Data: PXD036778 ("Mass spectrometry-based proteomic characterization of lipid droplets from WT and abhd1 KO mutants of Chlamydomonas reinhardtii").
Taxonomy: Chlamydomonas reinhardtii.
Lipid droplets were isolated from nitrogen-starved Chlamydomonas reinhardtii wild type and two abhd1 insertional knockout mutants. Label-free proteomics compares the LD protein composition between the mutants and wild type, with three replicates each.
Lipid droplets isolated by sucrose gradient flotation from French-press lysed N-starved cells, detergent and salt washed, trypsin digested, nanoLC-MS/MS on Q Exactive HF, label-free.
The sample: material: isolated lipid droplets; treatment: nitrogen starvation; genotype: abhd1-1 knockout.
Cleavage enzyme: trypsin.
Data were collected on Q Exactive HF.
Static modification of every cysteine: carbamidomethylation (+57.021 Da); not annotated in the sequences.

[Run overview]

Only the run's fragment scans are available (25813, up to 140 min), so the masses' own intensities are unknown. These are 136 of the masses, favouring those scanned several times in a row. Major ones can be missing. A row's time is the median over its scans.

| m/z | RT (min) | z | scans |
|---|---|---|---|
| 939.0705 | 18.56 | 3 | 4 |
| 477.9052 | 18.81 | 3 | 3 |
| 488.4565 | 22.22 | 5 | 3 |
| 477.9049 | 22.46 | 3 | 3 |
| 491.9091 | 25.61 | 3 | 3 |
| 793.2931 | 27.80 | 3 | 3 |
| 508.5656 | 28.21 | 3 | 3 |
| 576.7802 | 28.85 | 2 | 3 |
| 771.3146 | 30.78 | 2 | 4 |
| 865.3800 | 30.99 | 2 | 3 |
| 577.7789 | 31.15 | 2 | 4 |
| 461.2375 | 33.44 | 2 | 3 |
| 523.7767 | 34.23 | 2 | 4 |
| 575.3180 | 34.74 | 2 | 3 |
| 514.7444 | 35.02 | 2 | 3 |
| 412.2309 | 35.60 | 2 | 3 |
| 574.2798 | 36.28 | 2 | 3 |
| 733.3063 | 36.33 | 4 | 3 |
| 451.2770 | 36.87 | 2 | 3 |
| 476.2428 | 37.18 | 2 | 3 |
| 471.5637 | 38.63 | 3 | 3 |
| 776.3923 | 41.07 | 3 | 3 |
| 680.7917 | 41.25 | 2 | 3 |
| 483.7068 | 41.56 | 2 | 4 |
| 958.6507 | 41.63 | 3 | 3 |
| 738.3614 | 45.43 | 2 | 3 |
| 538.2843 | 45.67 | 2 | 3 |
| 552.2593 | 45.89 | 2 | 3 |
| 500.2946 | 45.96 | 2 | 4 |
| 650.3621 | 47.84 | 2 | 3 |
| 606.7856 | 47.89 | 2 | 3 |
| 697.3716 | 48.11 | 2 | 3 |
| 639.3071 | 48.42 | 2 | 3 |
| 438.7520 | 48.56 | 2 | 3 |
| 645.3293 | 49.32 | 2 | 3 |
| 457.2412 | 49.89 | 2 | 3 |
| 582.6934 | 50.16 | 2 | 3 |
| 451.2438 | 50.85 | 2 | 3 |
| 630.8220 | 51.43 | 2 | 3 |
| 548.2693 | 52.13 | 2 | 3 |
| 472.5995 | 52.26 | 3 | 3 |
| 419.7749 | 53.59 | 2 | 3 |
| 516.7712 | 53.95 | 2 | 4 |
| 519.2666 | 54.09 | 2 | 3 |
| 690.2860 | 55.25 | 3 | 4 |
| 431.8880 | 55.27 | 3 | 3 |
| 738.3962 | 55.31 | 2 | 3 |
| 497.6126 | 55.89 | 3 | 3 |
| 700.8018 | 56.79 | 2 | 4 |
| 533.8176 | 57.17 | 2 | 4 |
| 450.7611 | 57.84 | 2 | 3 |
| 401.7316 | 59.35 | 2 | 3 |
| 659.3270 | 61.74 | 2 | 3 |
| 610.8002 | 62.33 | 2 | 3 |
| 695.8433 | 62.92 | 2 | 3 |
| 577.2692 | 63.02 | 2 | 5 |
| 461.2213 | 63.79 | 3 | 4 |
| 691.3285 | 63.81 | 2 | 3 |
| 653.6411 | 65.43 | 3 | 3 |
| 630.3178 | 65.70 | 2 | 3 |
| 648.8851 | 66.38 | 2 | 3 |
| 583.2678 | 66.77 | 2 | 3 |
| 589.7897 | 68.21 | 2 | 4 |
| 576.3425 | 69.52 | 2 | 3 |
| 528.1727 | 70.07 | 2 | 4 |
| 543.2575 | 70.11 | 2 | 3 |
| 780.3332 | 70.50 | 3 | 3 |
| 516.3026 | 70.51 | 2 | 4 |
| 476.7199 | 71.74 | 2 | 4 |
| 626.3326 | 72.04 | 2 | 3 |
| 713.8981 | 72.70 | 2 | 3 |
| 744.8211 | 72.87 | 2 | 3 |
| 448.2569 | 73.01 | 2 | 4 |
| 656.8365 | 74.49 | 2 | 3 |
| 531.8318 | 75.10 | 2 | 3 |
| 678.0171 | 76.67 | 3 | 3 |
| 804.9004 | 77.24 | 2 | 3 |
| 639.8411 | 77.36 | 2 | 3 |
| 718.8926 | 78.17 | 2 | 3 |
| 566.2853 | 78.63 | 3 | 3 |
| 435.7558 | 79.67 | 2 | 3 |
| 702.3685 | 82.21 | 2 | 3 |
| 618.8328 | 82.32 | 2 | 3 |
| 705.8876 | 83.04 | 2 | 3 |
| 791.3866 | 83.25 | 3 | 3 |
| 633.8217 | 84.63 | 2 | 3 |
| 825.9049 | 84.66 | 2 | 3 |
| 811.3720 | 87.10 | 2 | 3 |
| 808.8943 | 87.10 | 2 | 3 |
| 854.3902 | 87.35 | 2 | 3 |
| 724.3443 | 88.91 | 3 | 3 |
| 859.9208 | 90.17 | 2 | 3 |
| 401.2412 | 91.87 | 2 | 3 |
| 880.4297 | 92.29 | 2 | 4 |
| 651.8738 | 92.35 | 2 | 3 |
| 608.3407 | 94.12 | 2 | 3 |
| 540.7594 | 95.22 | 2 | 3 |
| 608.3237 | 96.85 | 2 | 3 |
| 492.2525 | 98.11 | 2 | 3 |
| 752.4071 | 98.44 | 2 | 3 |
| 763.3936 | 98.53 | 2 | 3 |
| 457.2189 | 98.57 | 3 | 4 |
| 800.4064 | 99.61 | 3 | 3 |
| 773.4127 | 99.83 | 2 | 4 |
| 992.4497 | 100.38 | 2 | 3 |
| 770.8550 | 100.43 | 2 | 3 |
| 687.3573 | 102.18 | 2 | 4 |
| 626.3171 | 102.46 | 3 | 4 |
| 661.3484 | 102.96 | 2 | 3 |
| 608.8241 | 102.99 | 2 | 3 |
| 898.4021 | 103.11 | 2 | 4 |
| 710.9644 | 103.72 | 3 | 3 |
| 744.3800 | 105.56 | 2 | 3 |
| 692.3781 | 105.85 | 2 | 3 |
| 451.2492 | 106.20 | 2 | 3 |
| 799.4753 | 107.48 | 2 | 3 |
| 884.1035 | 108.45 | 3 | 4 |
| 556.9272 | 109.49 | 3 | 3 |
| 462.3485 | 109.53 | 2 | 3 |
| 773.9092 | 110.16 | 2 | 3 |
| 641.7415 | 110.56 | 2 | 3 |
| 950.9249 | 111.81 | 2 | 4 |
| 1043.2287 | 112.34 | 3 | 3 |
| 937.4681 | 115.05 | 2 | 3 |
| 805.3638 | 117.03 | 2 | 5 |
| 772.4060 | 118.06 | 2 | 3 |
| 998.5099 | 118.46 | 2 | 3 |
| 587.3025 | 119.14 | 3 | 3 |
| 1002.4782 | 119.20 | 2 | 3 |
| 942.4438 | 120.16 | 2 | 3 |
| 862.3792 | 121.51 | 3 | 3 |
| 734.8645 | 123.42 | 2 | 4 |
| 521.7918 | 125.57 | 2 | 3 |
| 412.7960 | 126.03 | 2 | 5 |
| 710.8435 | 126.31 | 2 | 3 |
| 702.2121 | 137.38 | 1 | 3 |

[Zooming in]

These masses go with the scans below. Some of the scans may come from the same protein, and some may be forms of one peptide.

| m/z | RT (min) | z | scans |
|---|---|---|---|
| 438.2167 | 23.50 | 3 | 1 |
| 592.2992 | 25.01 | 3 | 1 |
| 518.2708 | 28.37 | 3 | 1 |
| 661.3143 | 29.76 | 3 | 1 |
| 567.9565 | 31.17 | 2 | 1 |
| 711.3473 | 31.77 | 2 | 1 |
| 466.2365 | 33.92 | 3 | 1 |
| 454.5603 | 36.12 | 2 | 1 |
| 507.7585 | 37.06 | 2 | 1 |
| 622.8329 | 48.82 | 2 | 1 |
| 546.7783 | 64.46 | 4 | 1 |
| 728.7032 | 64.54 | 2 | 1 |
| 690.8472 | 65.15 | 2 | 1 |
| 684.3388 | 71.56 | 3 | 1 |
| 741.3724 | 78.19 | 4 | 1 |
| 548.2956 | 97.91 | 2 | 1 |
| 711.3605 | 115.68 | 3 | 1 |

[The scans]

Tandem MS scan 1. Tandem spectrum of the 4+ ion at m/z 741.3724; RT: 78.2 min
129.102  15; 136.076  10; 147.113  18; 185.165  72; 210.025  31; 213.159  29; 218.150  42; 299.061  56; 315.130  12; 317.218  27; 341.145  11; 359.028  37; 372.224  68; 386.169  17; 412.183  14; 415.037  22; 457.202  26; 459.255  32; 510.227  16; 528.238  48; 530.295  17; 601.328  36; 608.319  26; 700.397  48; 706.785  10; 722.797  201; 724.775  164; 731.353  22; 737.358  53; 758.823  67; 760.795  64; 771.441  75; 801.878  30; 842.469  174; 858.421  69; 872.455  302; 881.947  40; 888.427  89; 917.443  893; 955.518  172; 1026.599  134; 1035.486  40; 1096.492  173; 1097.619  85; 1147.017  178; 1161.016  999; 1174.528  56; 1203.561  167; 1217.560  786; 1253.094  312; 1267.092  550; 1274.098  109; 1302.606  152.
Proposed peptide: VLSSQNGREYLLEEEQRGGEEEIVAK
Confidence in the match: highly likely, 90%
Peak annotations: 129.102 y1-H2O | 136.076 imm Y | 147.113 y1 | 185.165 a2 | 213.159 b2 | 218.150 y2 | 317.218 y3 | 608.319 y11++ | 737.358 y13++ | 801.878 y14++ | 858.421 y15++ | 888.427 y23+++ | 917.443 y24+++ | 1267.092 b22++

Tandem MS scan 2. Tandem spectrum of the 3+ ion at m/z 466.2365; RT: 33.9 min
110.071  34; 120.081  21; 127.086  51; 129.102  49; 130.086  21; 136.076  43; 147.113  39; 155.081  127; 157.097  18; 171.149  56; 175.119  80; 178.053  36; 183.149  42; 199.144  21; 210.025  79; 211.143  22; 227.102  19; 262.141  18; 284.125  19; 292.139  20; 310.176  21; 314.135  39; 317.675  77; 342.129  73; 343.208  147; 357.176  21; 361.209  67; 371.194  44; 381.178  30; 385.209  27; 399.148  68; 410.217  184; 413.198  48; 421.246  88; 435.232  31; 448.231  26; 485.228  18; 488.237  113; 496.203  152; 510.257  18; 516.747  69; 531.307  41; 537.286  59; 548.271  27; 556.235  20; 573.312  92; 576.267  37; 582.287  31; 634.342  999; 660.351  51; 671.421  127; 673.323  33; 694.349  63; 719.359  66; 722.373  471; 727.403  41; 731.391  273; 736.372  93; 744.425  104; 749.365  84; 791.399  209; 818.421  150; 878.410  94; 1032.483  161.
Proposed peptide: GPLPGPEDPGHPAR
Confidence in the match: almost certain, 99%
Peak annotations: 110.071 imm H | 127.086 a2 | 155.081 b2 | 175.119 y1 | 284.125 internal-GPE | 292.139 internal-PGH | 317.675 y6++ | 342.129 internal-PED | 343.208 y3 | 381.178 internal-PGPE | 399.148 internal-GPED | 488.237 y9++ | 496.203 internal-PGPED | 516.747 y10++ | 537.286 y5 | 634.342 y6 | 749.365 y7 | 878.410 y8 | 1032.483 y10

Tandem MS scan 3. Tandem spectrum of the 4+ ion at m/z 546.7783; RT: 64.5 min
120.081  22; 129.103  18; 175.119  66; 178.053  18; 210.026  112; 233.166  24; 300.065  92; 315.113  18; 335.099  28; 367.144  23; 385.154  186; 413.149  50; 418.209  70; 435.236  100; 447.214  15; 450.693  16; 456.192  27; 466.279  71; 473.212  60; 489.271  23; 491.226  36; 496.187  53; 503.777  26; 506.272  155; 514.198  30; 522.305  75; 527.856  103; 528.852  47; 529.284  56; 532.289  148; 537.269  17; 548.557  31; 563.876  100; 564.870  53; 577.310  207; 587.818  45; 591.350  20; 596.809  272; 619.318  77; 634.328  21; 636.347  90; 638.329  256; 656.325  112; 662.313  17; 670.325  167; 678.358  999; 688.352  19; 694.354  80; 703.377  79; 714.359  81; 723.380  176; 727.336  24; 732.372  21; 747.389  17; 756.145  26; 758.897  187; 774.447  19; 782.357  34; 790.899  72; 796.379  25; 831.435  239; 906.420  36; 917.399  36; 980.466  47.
Proposed peptide: QFNTIAGLM[+15.9949]EGTARPDYKR
Confidence in the match: almost certain, 99%
Peak annotations: 120.081 imm F | 175.119 y1 | 466.279 y3 | 473.212 b4-H2O | 491.226 b4 | 503.777 y8++ | 532.289 y9++ | 596.809 y10++ | 638.329 y11-CH4SO++ | 670.325 y11++ | 678.358 y5 | 714.359 b7-H2O | 732.372 b7 | 758.897 y14-CH4SO++ | 790.899 y14++

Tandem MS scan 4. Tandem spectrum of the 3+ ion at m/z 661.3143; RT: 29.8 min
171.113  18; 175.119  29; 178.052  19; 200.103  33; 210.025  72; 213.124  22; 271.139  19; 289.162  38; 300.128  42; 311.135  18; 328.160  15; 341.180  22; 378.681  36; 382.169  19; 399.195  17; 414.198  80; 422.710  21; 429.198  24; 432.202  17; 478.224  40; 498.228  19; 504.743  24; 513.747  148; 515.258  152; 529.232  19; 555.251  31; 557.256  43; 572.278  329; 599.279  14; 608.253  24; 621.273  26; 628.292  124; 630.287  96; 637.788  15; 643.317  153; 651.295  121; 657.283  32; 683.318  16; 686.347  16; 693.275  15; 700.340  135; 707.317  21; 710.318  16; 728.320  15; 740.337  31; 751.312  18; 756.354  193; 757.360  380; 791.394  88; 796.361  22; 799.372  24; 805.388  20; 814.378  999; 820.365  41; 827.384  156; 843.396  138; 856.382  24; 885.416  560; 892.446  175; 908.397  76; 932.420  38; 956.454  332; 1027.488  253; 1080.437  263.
Proposed peptide: VAEEQAQAQAAAGGGAGPEGGR
Confidence in the match: almost certain, 99%
Peak annotations: 171.113 b2 | 175.119 y1 | 200.103 internal-QA | 271.139 internal-AQA | 289.162 y3 | 328.160 internal-QAQ | 399.195 internal-QAQA | 429.198 b4 | 498.228 y5-NH3 | 515.258 y5 | 555.251 y6-NH3 | 557.256 b5 | 572.278 y6 | 628.292 b6 | 643.317 y7 | 683.318 y8-NH3 | 700.340 y8 | 740.337 y9-NH3 | 756.354 b7 | 757.360 y9 | 796.361 y10-H2O | 814.378 y10 | 827.384 b8 | 885.416 y11 | 956.454 y12 | 1027.488 y13

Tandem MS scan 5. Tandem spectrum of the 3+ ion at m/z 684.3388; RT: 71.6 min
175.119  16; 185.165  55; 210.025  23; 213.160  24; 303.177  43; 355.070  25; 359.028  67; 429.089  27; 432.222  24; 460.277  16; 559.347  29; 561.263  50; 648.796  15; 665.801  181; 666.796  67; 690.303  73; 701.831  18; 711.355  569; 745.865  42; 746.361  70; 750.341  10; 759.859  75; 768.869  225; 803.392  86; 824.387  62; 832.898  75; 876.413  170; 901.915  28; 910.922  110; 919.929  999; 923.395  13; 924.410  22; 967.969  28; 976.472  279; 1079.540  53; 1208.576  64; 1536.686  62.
Proposed peptide: VLSSQN[+0.9840]GREYLLEEEQR
Confidence in the match: almost certain, 99%
Peak annotations: 175.119 y1 | 185.165 a2 | 213.160 b2 | 303.177 y2 | 432.222 y3 | 561.263 y4 | 690.303 y5 | 711.355 y11++ | 759.859 y12-H2O++ | 768.869 y12++ | 803.392 y6 | 824.387 y13-NH3++ | 832.898 y13++ | 876.413 y14++ | 910.922 y15-H2O++ | 919.929 y15++ | 976.472 y16++ | 1079.540 y8 | 1208.576 y9

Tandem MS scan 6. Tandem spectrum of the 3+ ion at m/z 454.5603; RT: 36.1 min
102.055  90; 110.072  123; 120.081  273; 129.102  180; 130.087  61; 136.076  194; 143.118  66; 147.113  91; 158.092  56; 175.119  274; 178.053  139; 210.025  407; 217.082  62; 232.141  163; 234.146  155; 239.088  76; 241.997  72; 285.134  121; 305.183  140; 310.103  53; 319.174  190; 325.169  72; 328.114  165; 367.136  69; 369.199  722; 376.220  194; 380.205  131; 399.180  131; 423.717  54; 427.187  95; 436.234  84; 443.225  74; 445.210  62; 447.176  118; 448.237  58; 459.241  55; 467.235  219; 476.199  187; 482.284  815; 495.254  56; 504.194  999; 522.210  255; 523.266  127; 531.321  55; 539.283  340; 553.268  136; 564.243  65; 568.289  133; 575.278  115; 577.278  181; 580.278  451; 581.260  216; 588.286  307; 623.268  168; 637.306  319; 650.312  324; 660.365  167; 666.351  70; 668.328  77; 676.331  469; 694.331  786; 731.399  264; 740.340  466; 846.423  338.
Proposed peptide: TLHDNLEYAASK
Confidence in the match: almost certain, 99%
Peak annotations: 102.055 imm E | 110.072 imm H | 129.102 y1-H2O | 130.087 y1-NH3 | 136.076 imm Y | 147.113 y1 | 234.146 y2 | 305.183 y3 | 376.220 y4 | 539.283 y5 | 564.243 b5-NH3 | 650.312 y6-H2O | 668.328 y6

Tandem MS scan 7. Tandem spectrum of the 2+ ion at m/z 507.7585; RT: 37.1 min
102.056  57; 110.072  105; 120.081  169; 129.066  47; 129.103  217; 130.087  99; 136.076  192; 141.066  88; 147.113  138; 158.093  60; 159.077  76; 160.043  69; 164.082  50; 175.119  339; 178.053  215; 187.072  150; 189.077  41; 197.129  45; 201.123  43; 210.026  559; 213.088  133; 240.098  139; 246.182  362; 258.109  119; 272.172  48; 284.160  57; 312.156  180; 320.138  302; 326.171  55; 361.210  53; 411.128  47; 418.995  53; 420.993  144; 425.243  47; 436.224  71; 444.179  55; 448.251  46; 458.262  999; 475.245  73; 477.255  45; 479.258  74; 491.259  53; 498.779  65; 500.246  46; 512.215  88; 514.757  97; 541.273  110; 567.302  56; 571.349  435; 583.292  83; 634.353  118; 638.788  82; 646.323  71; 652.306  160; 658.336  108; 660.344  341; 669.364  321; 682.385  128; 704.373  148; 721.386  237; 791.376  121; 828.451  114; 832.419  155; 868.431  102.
Proposed peptide: ADEQLPDVK
Confidence in the match: almost certain, 99%
Peak annotations: 102.056 imm E | 129.103 y1-H2O | 130.087 y1-NH3 | 147.113 y1 | 159.077 a2 | 187.072 b2 | 246.182 y2 | 312.156 internal-PDV | 326.171 internal-LPD | 361.210 y3 | 425.243 internal-LPDV | 444.179 b4 | 458.262 y4 | 571.349 y5 | 682.385 y6-NH3 | 828.451 y7

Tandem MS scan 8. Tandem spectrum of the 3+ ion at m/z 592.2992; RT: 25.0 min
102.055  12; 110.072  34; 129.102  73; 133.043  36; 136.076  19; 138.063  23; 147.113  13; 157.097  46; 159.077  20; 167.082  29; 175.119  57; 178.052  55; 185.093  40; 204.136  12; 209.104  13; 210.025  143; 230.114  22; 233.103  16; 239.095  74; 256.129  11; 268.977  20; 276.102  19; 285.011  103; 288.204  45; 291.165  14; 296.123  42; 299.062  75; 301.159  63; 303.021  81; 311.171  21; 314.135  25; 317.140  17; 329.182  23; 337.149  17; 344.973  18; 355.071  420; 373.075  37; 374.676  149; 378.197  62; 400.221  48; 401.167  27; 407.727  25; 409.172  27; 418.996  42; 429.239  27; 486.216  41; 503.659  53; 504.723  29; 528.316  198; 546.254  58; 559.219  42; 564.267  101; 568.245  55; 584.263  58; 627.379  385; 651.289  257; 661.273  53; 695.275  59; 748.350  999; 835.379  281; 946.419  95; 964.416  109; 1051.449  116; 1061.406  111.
Proposed peptide: VKASAAVPSESPSADSSGK
Confidence in the match: almost certain, 99%
Peak annotations: 102.055 imm E | 129.102 y1-H2O | 147.113 y1 | 157.097 internal-PS-CO | 159.077 internal-AS | 167.082 internal-PS-H2O | 185.093 internal-PS | 204.136 y2 | 230.114 internal-ASA | 256.129 internal-PSA | 291.165 y3 | 296.123 internal-PSE-H2O | 314.135 internal-PSE | 317.140 y7-H2O++ | 329.182 internal-SAAV | 374.676 y8++ | 378.197 y4 | 401.167 internal-PSES | 528.316 b6 | 546.254 y6-H2O | 564.267 y6 | 627.379 b7 | 651.289 y7 | 748.350 y8 | 835.379 y9 | 946.419 y10-H2O | 964.416 y10 | 1051.449 y11

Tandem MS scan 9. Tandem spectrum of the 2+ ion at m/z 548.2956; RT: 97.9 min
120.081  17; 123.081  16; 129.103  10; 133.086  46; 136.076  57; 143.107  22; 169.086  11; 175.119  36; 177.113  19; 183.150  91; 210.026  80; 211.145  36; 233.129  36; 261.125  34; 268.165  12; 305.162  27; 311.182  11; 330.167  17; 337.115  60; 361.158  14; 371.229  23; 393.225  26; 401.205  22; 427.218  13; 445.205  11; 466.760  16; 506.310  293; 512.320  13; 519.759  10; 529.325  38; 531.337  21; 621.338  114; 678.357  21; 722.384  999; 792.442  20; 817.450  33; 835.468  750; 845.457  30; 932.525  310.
Proposed peptide: YPITDLAFR
Confidence in the match: almost certain, 99%
Peak annotations: 120.081 imm F | 136.076 imm Y | 175.119 y1 | 183.150 internal-PI-CO | 211.145 internal-PI | 233.129 a2 | 261.125 b2 | 305.162 y2-NH3 | 330.167 internal-ITD | 393.225 y3 | 401.205 internal-TDLA | 427.218 internal-PITD | 466.760 y8++ | 506.310 y4 | 621.338 y5 | 722.384 y6 | 817.450 y7-H2O | 835.468 y7 | 932.525 y8

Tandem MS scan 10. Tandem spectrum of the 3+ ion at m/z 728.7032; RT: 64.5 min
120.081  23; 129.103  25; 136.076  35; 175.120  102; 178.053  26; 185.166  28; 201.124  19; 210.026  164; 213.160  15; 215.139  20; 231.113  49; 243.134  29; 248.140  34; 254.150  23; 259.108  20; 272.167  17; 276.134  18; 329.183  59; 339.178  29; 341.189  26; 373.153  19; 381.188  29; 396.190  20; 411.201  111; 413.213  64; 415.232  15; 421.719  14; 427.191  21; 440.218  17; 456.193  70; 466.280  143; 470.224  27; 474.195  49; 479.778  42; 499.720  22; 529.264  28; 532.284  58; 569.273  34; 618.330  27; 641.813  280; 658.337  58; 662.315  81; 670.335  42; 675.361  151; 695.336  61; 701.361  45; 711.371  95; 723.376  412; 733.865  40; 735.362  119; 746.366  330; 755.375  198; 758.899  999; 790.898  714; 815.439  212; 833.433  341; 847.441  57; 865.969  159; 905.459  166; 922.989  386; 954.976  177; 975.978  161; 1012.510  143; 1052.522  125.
The same neutral mass as scan 3, at another charge and at about the same time. The peaks in common include scan 3's y1, y3, y9++, y11++ and y14++.
Proposed peptide: QFNTIAGLM[+15.9949]EGTARPDYKR
Confidence in the match: highly likely, 90%
Peak annotations: 120.081 imm F | 136.076 imm Y | 175.120 y1 | 248.140 a2 | 259.108 b2-NH3 | 276.134 b2 | 329.183 internal-NTI | 373.153 b3-NH3 | 466.280 y3 | 474.195 b4-NH3 | 532.284 y9++ | 670.335 y11++ | 723.376 y13-CH4SO++ | 746.366 y13-H2O++ | 755.375 y13++ | 758.899 y14-CH4SO++ | 790.898 y14++ | 815.439 y15-CH4SO++ | 847.441 y15++ | 922.989 y17-CH4SO++ | 954.976 y17++

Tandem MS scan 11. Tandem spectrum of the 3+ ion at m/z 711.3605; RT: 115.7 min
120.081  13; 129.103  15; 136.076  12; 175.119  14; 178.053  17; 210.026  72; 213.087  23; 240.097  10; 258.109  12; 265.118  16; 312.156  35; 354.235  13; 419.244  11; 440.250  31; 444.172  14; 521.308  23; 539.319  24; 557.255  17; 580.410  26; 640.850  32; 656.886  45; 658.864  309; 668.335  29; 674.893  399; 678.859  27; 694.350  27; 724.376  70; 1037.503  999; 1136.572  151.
Proposed peptide: ADEQLPDVKVPTDSFAPFR
Confidence in the match: highly likely, 90%
Peak annotations: 120.081 imm F | 175.119 y1 | 213.087 internal-PD | 240.097 internal-EQ-H2O | 258.109 internal-EQ | 312.156 internal-PDV | 419.244 y3 | 440.250 internal-PDVK | 444.172 b4 | 539.319 internal-PDVKV | 557.255 b5 | 724.376 y6 | 1037.503 y9 | 1136.572 y10

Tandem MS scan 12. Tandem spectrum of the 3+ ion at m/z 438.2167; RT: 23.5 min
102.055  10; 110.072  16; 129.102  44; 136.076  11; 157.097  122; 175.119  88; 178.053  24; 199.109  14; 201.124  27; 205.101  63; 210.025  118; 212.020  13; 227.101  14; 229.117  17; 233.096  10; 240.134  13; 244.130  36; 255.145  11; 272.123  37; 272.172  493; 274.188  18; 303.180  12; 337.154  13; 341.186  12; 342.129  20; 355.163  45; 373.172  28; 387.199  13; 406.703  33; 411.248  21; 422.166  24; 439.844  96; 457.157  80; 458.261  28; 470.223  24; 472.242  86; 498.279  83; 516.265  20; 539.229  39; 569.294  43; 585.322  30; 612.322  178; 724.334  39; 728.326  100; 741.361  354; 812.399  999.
Proposed peptide: VEKDIPEDDPR
Confidence in the match: almost certain, 99%
Peak annotations: 102.055 imm E | 175.119 y1 | 201.124 a2 | 229.117 b2 | 255.145 y2-NH3 | 272.172 y2 | 342.129 internal-PED | 355.163 internal-EKD-H2O | 373.172 internal-EKD | 387.199 y3 | 457.157 internal-PEDD | 472.242 b4 | 585.322 b5 | 728.326 y6

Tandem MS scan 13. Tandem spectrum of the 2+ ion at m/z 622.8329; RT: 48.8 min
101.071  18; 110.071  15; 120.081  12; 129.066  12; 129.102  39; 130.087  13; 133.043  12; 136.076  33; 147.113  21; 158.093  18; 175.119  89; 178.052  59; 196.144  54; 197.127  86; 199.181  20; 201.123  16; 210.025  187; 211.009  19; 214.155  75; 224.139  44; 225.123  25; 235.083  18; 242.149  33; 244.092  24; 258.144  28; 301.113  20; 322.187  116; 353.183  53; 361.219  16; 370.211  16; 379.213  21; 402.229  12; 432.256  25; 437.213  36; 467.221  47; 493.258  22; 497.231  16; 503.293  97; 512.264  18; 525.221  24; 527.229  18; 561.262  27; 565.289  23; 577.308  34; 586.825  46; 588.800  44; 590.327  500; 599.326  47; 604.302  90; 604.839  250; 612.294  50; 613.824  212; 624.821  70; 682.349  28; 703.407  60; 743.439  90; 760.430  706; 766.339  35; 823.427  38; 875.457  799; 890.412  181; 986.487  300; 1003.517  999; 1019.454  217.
Proposed peptide: QLQDGLSAASVR
Confidence in the match: almost certain, 99%
Peak annotations: 101.071 a1 | 158.093 y1-NH3 | 175.119 y1 | 201.123 internal-LS | 214.155 a2 | 224.139 b2-H2O | 225.123 b2-NH3 | 242.149 b2 | 244.092 internal-QD | 258.144 internal-GLS | 301.113 internal-QDG | 353.183 b3-NH3 | 361.219 y3 | 370.211 b3 | 432.256 y4 | 467.221 b4-H2O | 493.258 y10-H2O++ | 503.293 y5 | 590.327 y6 | 613.824 prec-H2O++ | 703.407 y7 | 760.430 y8 | 875.457 y9 | 986.487 y10-NH3 | 1003.517 y10

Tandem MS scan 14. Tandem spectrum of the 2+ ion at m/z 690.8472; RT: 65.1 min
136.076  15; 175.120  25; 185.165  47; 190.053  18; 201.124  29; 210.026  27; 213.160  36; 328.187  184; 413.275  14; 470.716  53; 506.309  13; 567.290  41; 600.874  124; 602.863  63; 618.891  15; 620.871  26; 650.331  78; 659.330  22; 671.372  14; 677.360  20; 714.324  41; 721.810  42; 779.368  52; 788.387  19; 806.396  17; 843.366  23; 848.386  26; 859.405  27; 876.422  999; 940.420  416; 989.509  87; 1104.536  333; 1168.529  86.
Proposed peptide: LVDIPEM[+15.9949]GYTAR
Confidence in the match: almost certain, 99%
Peak annotations: 136.076 imm Y | 175.120 y1 | 185.165 a2 | 213.160 b2 | 328.187 b3 | 470.716 y8++ | 567.290 y5 | 650.331 y6-CH4SO | 714.324 y6 | 779.368 y7-CH4SO | 843.366 y7 | 876.422 y8-CH4SO | 940.420 y8 | 989.509 y9-CH4SO | 1104.536 y10-CH4SO | 1168.529 y10

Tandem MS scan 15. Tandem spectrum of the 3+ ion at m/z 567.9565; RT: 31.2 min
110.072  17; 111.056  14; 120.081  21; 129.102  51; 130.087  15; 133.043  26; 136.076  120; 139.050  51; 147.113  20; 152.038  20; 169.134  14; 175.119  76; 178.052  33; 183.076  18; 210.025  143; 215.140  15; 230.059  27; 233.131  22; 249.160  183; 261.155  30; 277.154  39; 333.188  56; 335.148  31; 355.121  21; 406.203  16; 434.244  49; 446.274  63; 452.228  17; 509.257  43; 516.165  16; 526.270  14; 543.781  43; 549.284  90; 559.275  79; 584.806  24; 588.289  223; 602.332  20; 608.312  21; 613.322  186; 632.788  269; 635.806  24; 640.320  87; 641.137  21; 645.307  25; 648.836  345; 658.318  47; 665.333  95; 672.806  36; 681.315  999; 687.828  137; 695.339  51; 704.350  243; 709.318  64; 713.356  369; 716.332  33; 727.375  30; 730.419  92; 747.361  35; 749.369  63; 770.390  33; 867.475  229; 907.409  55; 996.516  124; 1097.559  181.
Proposed peptide: YIEAGATEHARELGGK
Confidence in the match: almost certain, 99%
Peak annotations: 110.072 imm H | 129.102 y1-H2O | 130.087 y1-NH3 | 136.076 imm Y | 147.113 y1 | 249.160 a2 | 261.155 y3 | 277.154 b2 | 406.203 b3 | 434.244 y8++ | 549.284 y10++ | 584.806 y11++ | 613.322 y12++ | 640.320 y13-NH3++ | 648.836 y13++ | 704.350 y14-H2O++ | 713.356 y14++ | 730.419 y7 | 867.475 y8 | 996.516 y9 | 1097.559 y10

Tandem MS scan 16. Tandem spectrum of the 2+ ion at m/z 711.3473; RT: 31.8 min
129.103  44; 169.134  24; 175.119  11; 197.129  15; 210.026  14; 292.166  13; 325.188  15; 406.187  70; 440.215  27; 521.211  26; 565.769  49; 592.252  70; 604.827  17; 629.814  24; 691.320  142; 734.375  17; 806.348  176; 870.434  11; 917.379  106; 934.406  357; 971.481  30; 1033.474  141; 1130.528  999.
Proposed peptide: YKPVQDVADACR
Confidence in the match: almost certain, 99%
Peak annotations: 169.134 internal-PV-CO | 175.119 y1 | 197.129 internal-PV | 292.166 b2 | 325.188 internal-PVQ | 406.187 y3 | 440.215 internal-PVQD | 521.211 y4 | 565.769 y10++ | 592.252 y5 | 629.814 y11++ | 691.320 y6 | 806.348 y7 | 917.379 y8-NH3 | 934.406 y8 | 1033.474 y9 | 1130.528 y10

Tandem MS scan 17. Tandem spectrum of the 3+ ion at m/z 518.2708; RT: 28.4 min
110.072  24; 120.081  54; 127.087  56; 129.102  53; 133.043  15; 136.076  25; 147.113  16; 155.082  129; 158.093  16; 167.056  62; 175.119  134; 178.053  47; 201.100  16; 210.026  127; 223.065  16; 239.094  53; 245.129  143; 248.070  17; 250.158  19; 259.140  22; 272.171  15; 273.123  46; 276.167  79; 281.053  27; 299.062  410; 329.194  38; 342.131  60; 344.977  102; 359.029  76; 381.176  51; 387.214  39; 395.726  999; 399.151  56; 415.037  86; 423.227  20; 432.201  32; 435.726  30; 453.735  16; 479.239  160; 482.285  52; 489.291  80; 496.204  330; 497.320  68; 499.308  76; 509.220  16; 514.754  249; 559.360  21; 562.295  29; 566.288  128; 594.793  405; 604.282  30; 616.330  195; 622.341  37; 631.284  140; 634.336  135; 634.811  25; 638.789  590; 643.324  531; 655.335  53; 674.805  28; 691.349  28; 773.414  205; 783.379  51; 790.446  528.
Compared with scan 2, this peptide measures about 156.10 Da heavier. Recurring here: scan 2's b2 and y1. Moved by the same mass, divided by the ion's charge: that scan's y3 to 499.308 (y4 here), y6 to 790.446 (y7 here), y6++ to 395.726 (y7++ here), y9++ to 566.288 (y10++ here), y10++ to 594.793 (y11++ here).
Proposed peptide: GPLPGPEDPGHPARR
Confidence in the match: almost certain, 99%
Peak annotations: 110.072 imm H | 127.087 a2 | 155.082 b2 | 158.093 y1-NH3 | 175.119 y1 | 250.158 y4++ | 342.131 internal-PED | 381.176 internal-PGPE | 387.214 y7-NH3++ | 395.726 y7++ | 399.151 internal-GPED | 482.285 y4-NH3 | 496.204 internal-PGPED | 499.308 y4 | 566.288 y10++ | 594.793 y11++ | 616.330 internal-PGHPAR | 634.811 y12-NH3++ | 643.324 y12++ | 691.349 y13-NH3++ | 773.414 y7-NH3 | 790.446 y7

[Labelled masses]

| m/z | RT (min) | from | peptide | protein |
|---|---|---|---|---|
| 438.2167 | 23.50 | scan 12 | VEKDIPEDDPR | H(+)-exporting diphosphatase (A8J0B0) |
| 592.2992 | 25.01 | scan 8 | VKASAAVPSESPSADSSGK | Putative sphingomylinase (Q0ZAI8) |
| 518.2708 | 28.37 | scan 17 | GPLPGPEDPGHPARR | Putative sphingomylinase (Q0ZAI8) |
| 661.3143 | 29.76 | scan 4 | VAEEQAQAQAAAGGGAGPEGGR | Putative sphingomylinase (Q0ZAI8) |
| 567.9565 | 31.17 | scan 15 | YIEAGATEHARELGGK | H(+)-exporting diphosphatase (A8J0B0) |
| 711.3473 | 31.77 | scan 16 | YKPVQDVADACR | H(+)-exporting diphosphatase (A8J0B0) |
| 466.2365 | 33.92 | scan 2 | GPLPGPEDPGHPAR | Putative sphingomylinase (Q0ZAI8) |
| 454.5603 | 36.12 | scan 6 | TLHDNLEYAASK | Long-chain-fatty-acid--CoA ligase (A0A2K3D2U0) |
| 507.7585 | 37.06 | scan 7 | ADEQLPDVK | Putative sphingomylinase (Q0ZAI8) |
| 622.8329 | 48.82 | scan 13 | QLQDGLSAASVR | Putative sphingomylinase (Q0ZAI8) |
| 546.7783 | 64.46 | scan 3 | QFNTIAGLM[+15.9949]EGTARPDYKR | H(+)-exporting diphosphatase (A8J0B0) |
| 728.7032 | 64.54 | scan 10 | QFNTIAGLM[+15.9949]EGTARPDYKR | H(+)-exporting diphosphatase (A8J0B0) |
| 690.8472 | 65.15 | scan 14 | LVDIPEM[+15.9949]GYTAR | Long-chain-fatty-acid--CoA ligase (A0A2K3D2U0) |
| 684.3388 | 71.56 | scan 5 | VLSSQN[+0.9840]GREYLLEEEQR | H(+)-exporting diphosphatase (A8J0B0) |
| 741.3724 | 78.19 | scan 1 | VLSSQNGREYLLEEEQRGGEEEIVAK | H(+)-exporting diphosphatase (A8J0B0) |
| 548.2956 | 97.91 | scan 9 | YPITDLAFR | Putative sphingomylinase (Q0ZAI8) |
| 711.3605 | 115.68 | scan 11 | ADEQLPDVKVPTDSFAPFR | Putative sphingomylinase (Q0ZAI8) |

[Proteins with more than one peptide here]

- Scans 1, 3, 5, 10, 12, 15 and 16: 6 peptides of H(+)-exporting diphosphatase (CHLRE_09g394436v5, A8J0B0). These scans cover residues 40-65, 244-254, 419-430, 602-620 and 687-702 of its 763 residues.
- Scans 2, 4, 7, 8, 9, 11, 13 and 17: 8 peptides of Putative sphingomylinase (SM, Q0ZAI8). These scans cover residues 86-94, 145-163, 311-329, 384-398, 408-419 and 502-523 of its 530 residues.
- Scans 6 and 14: 2 peptides of Long-chain-fatty-acid--CoA ligase (CHLRE_12g507400v5, A0A2K3D2U0). These scans cover residues 86-97 and 488-499 of its 700 residues.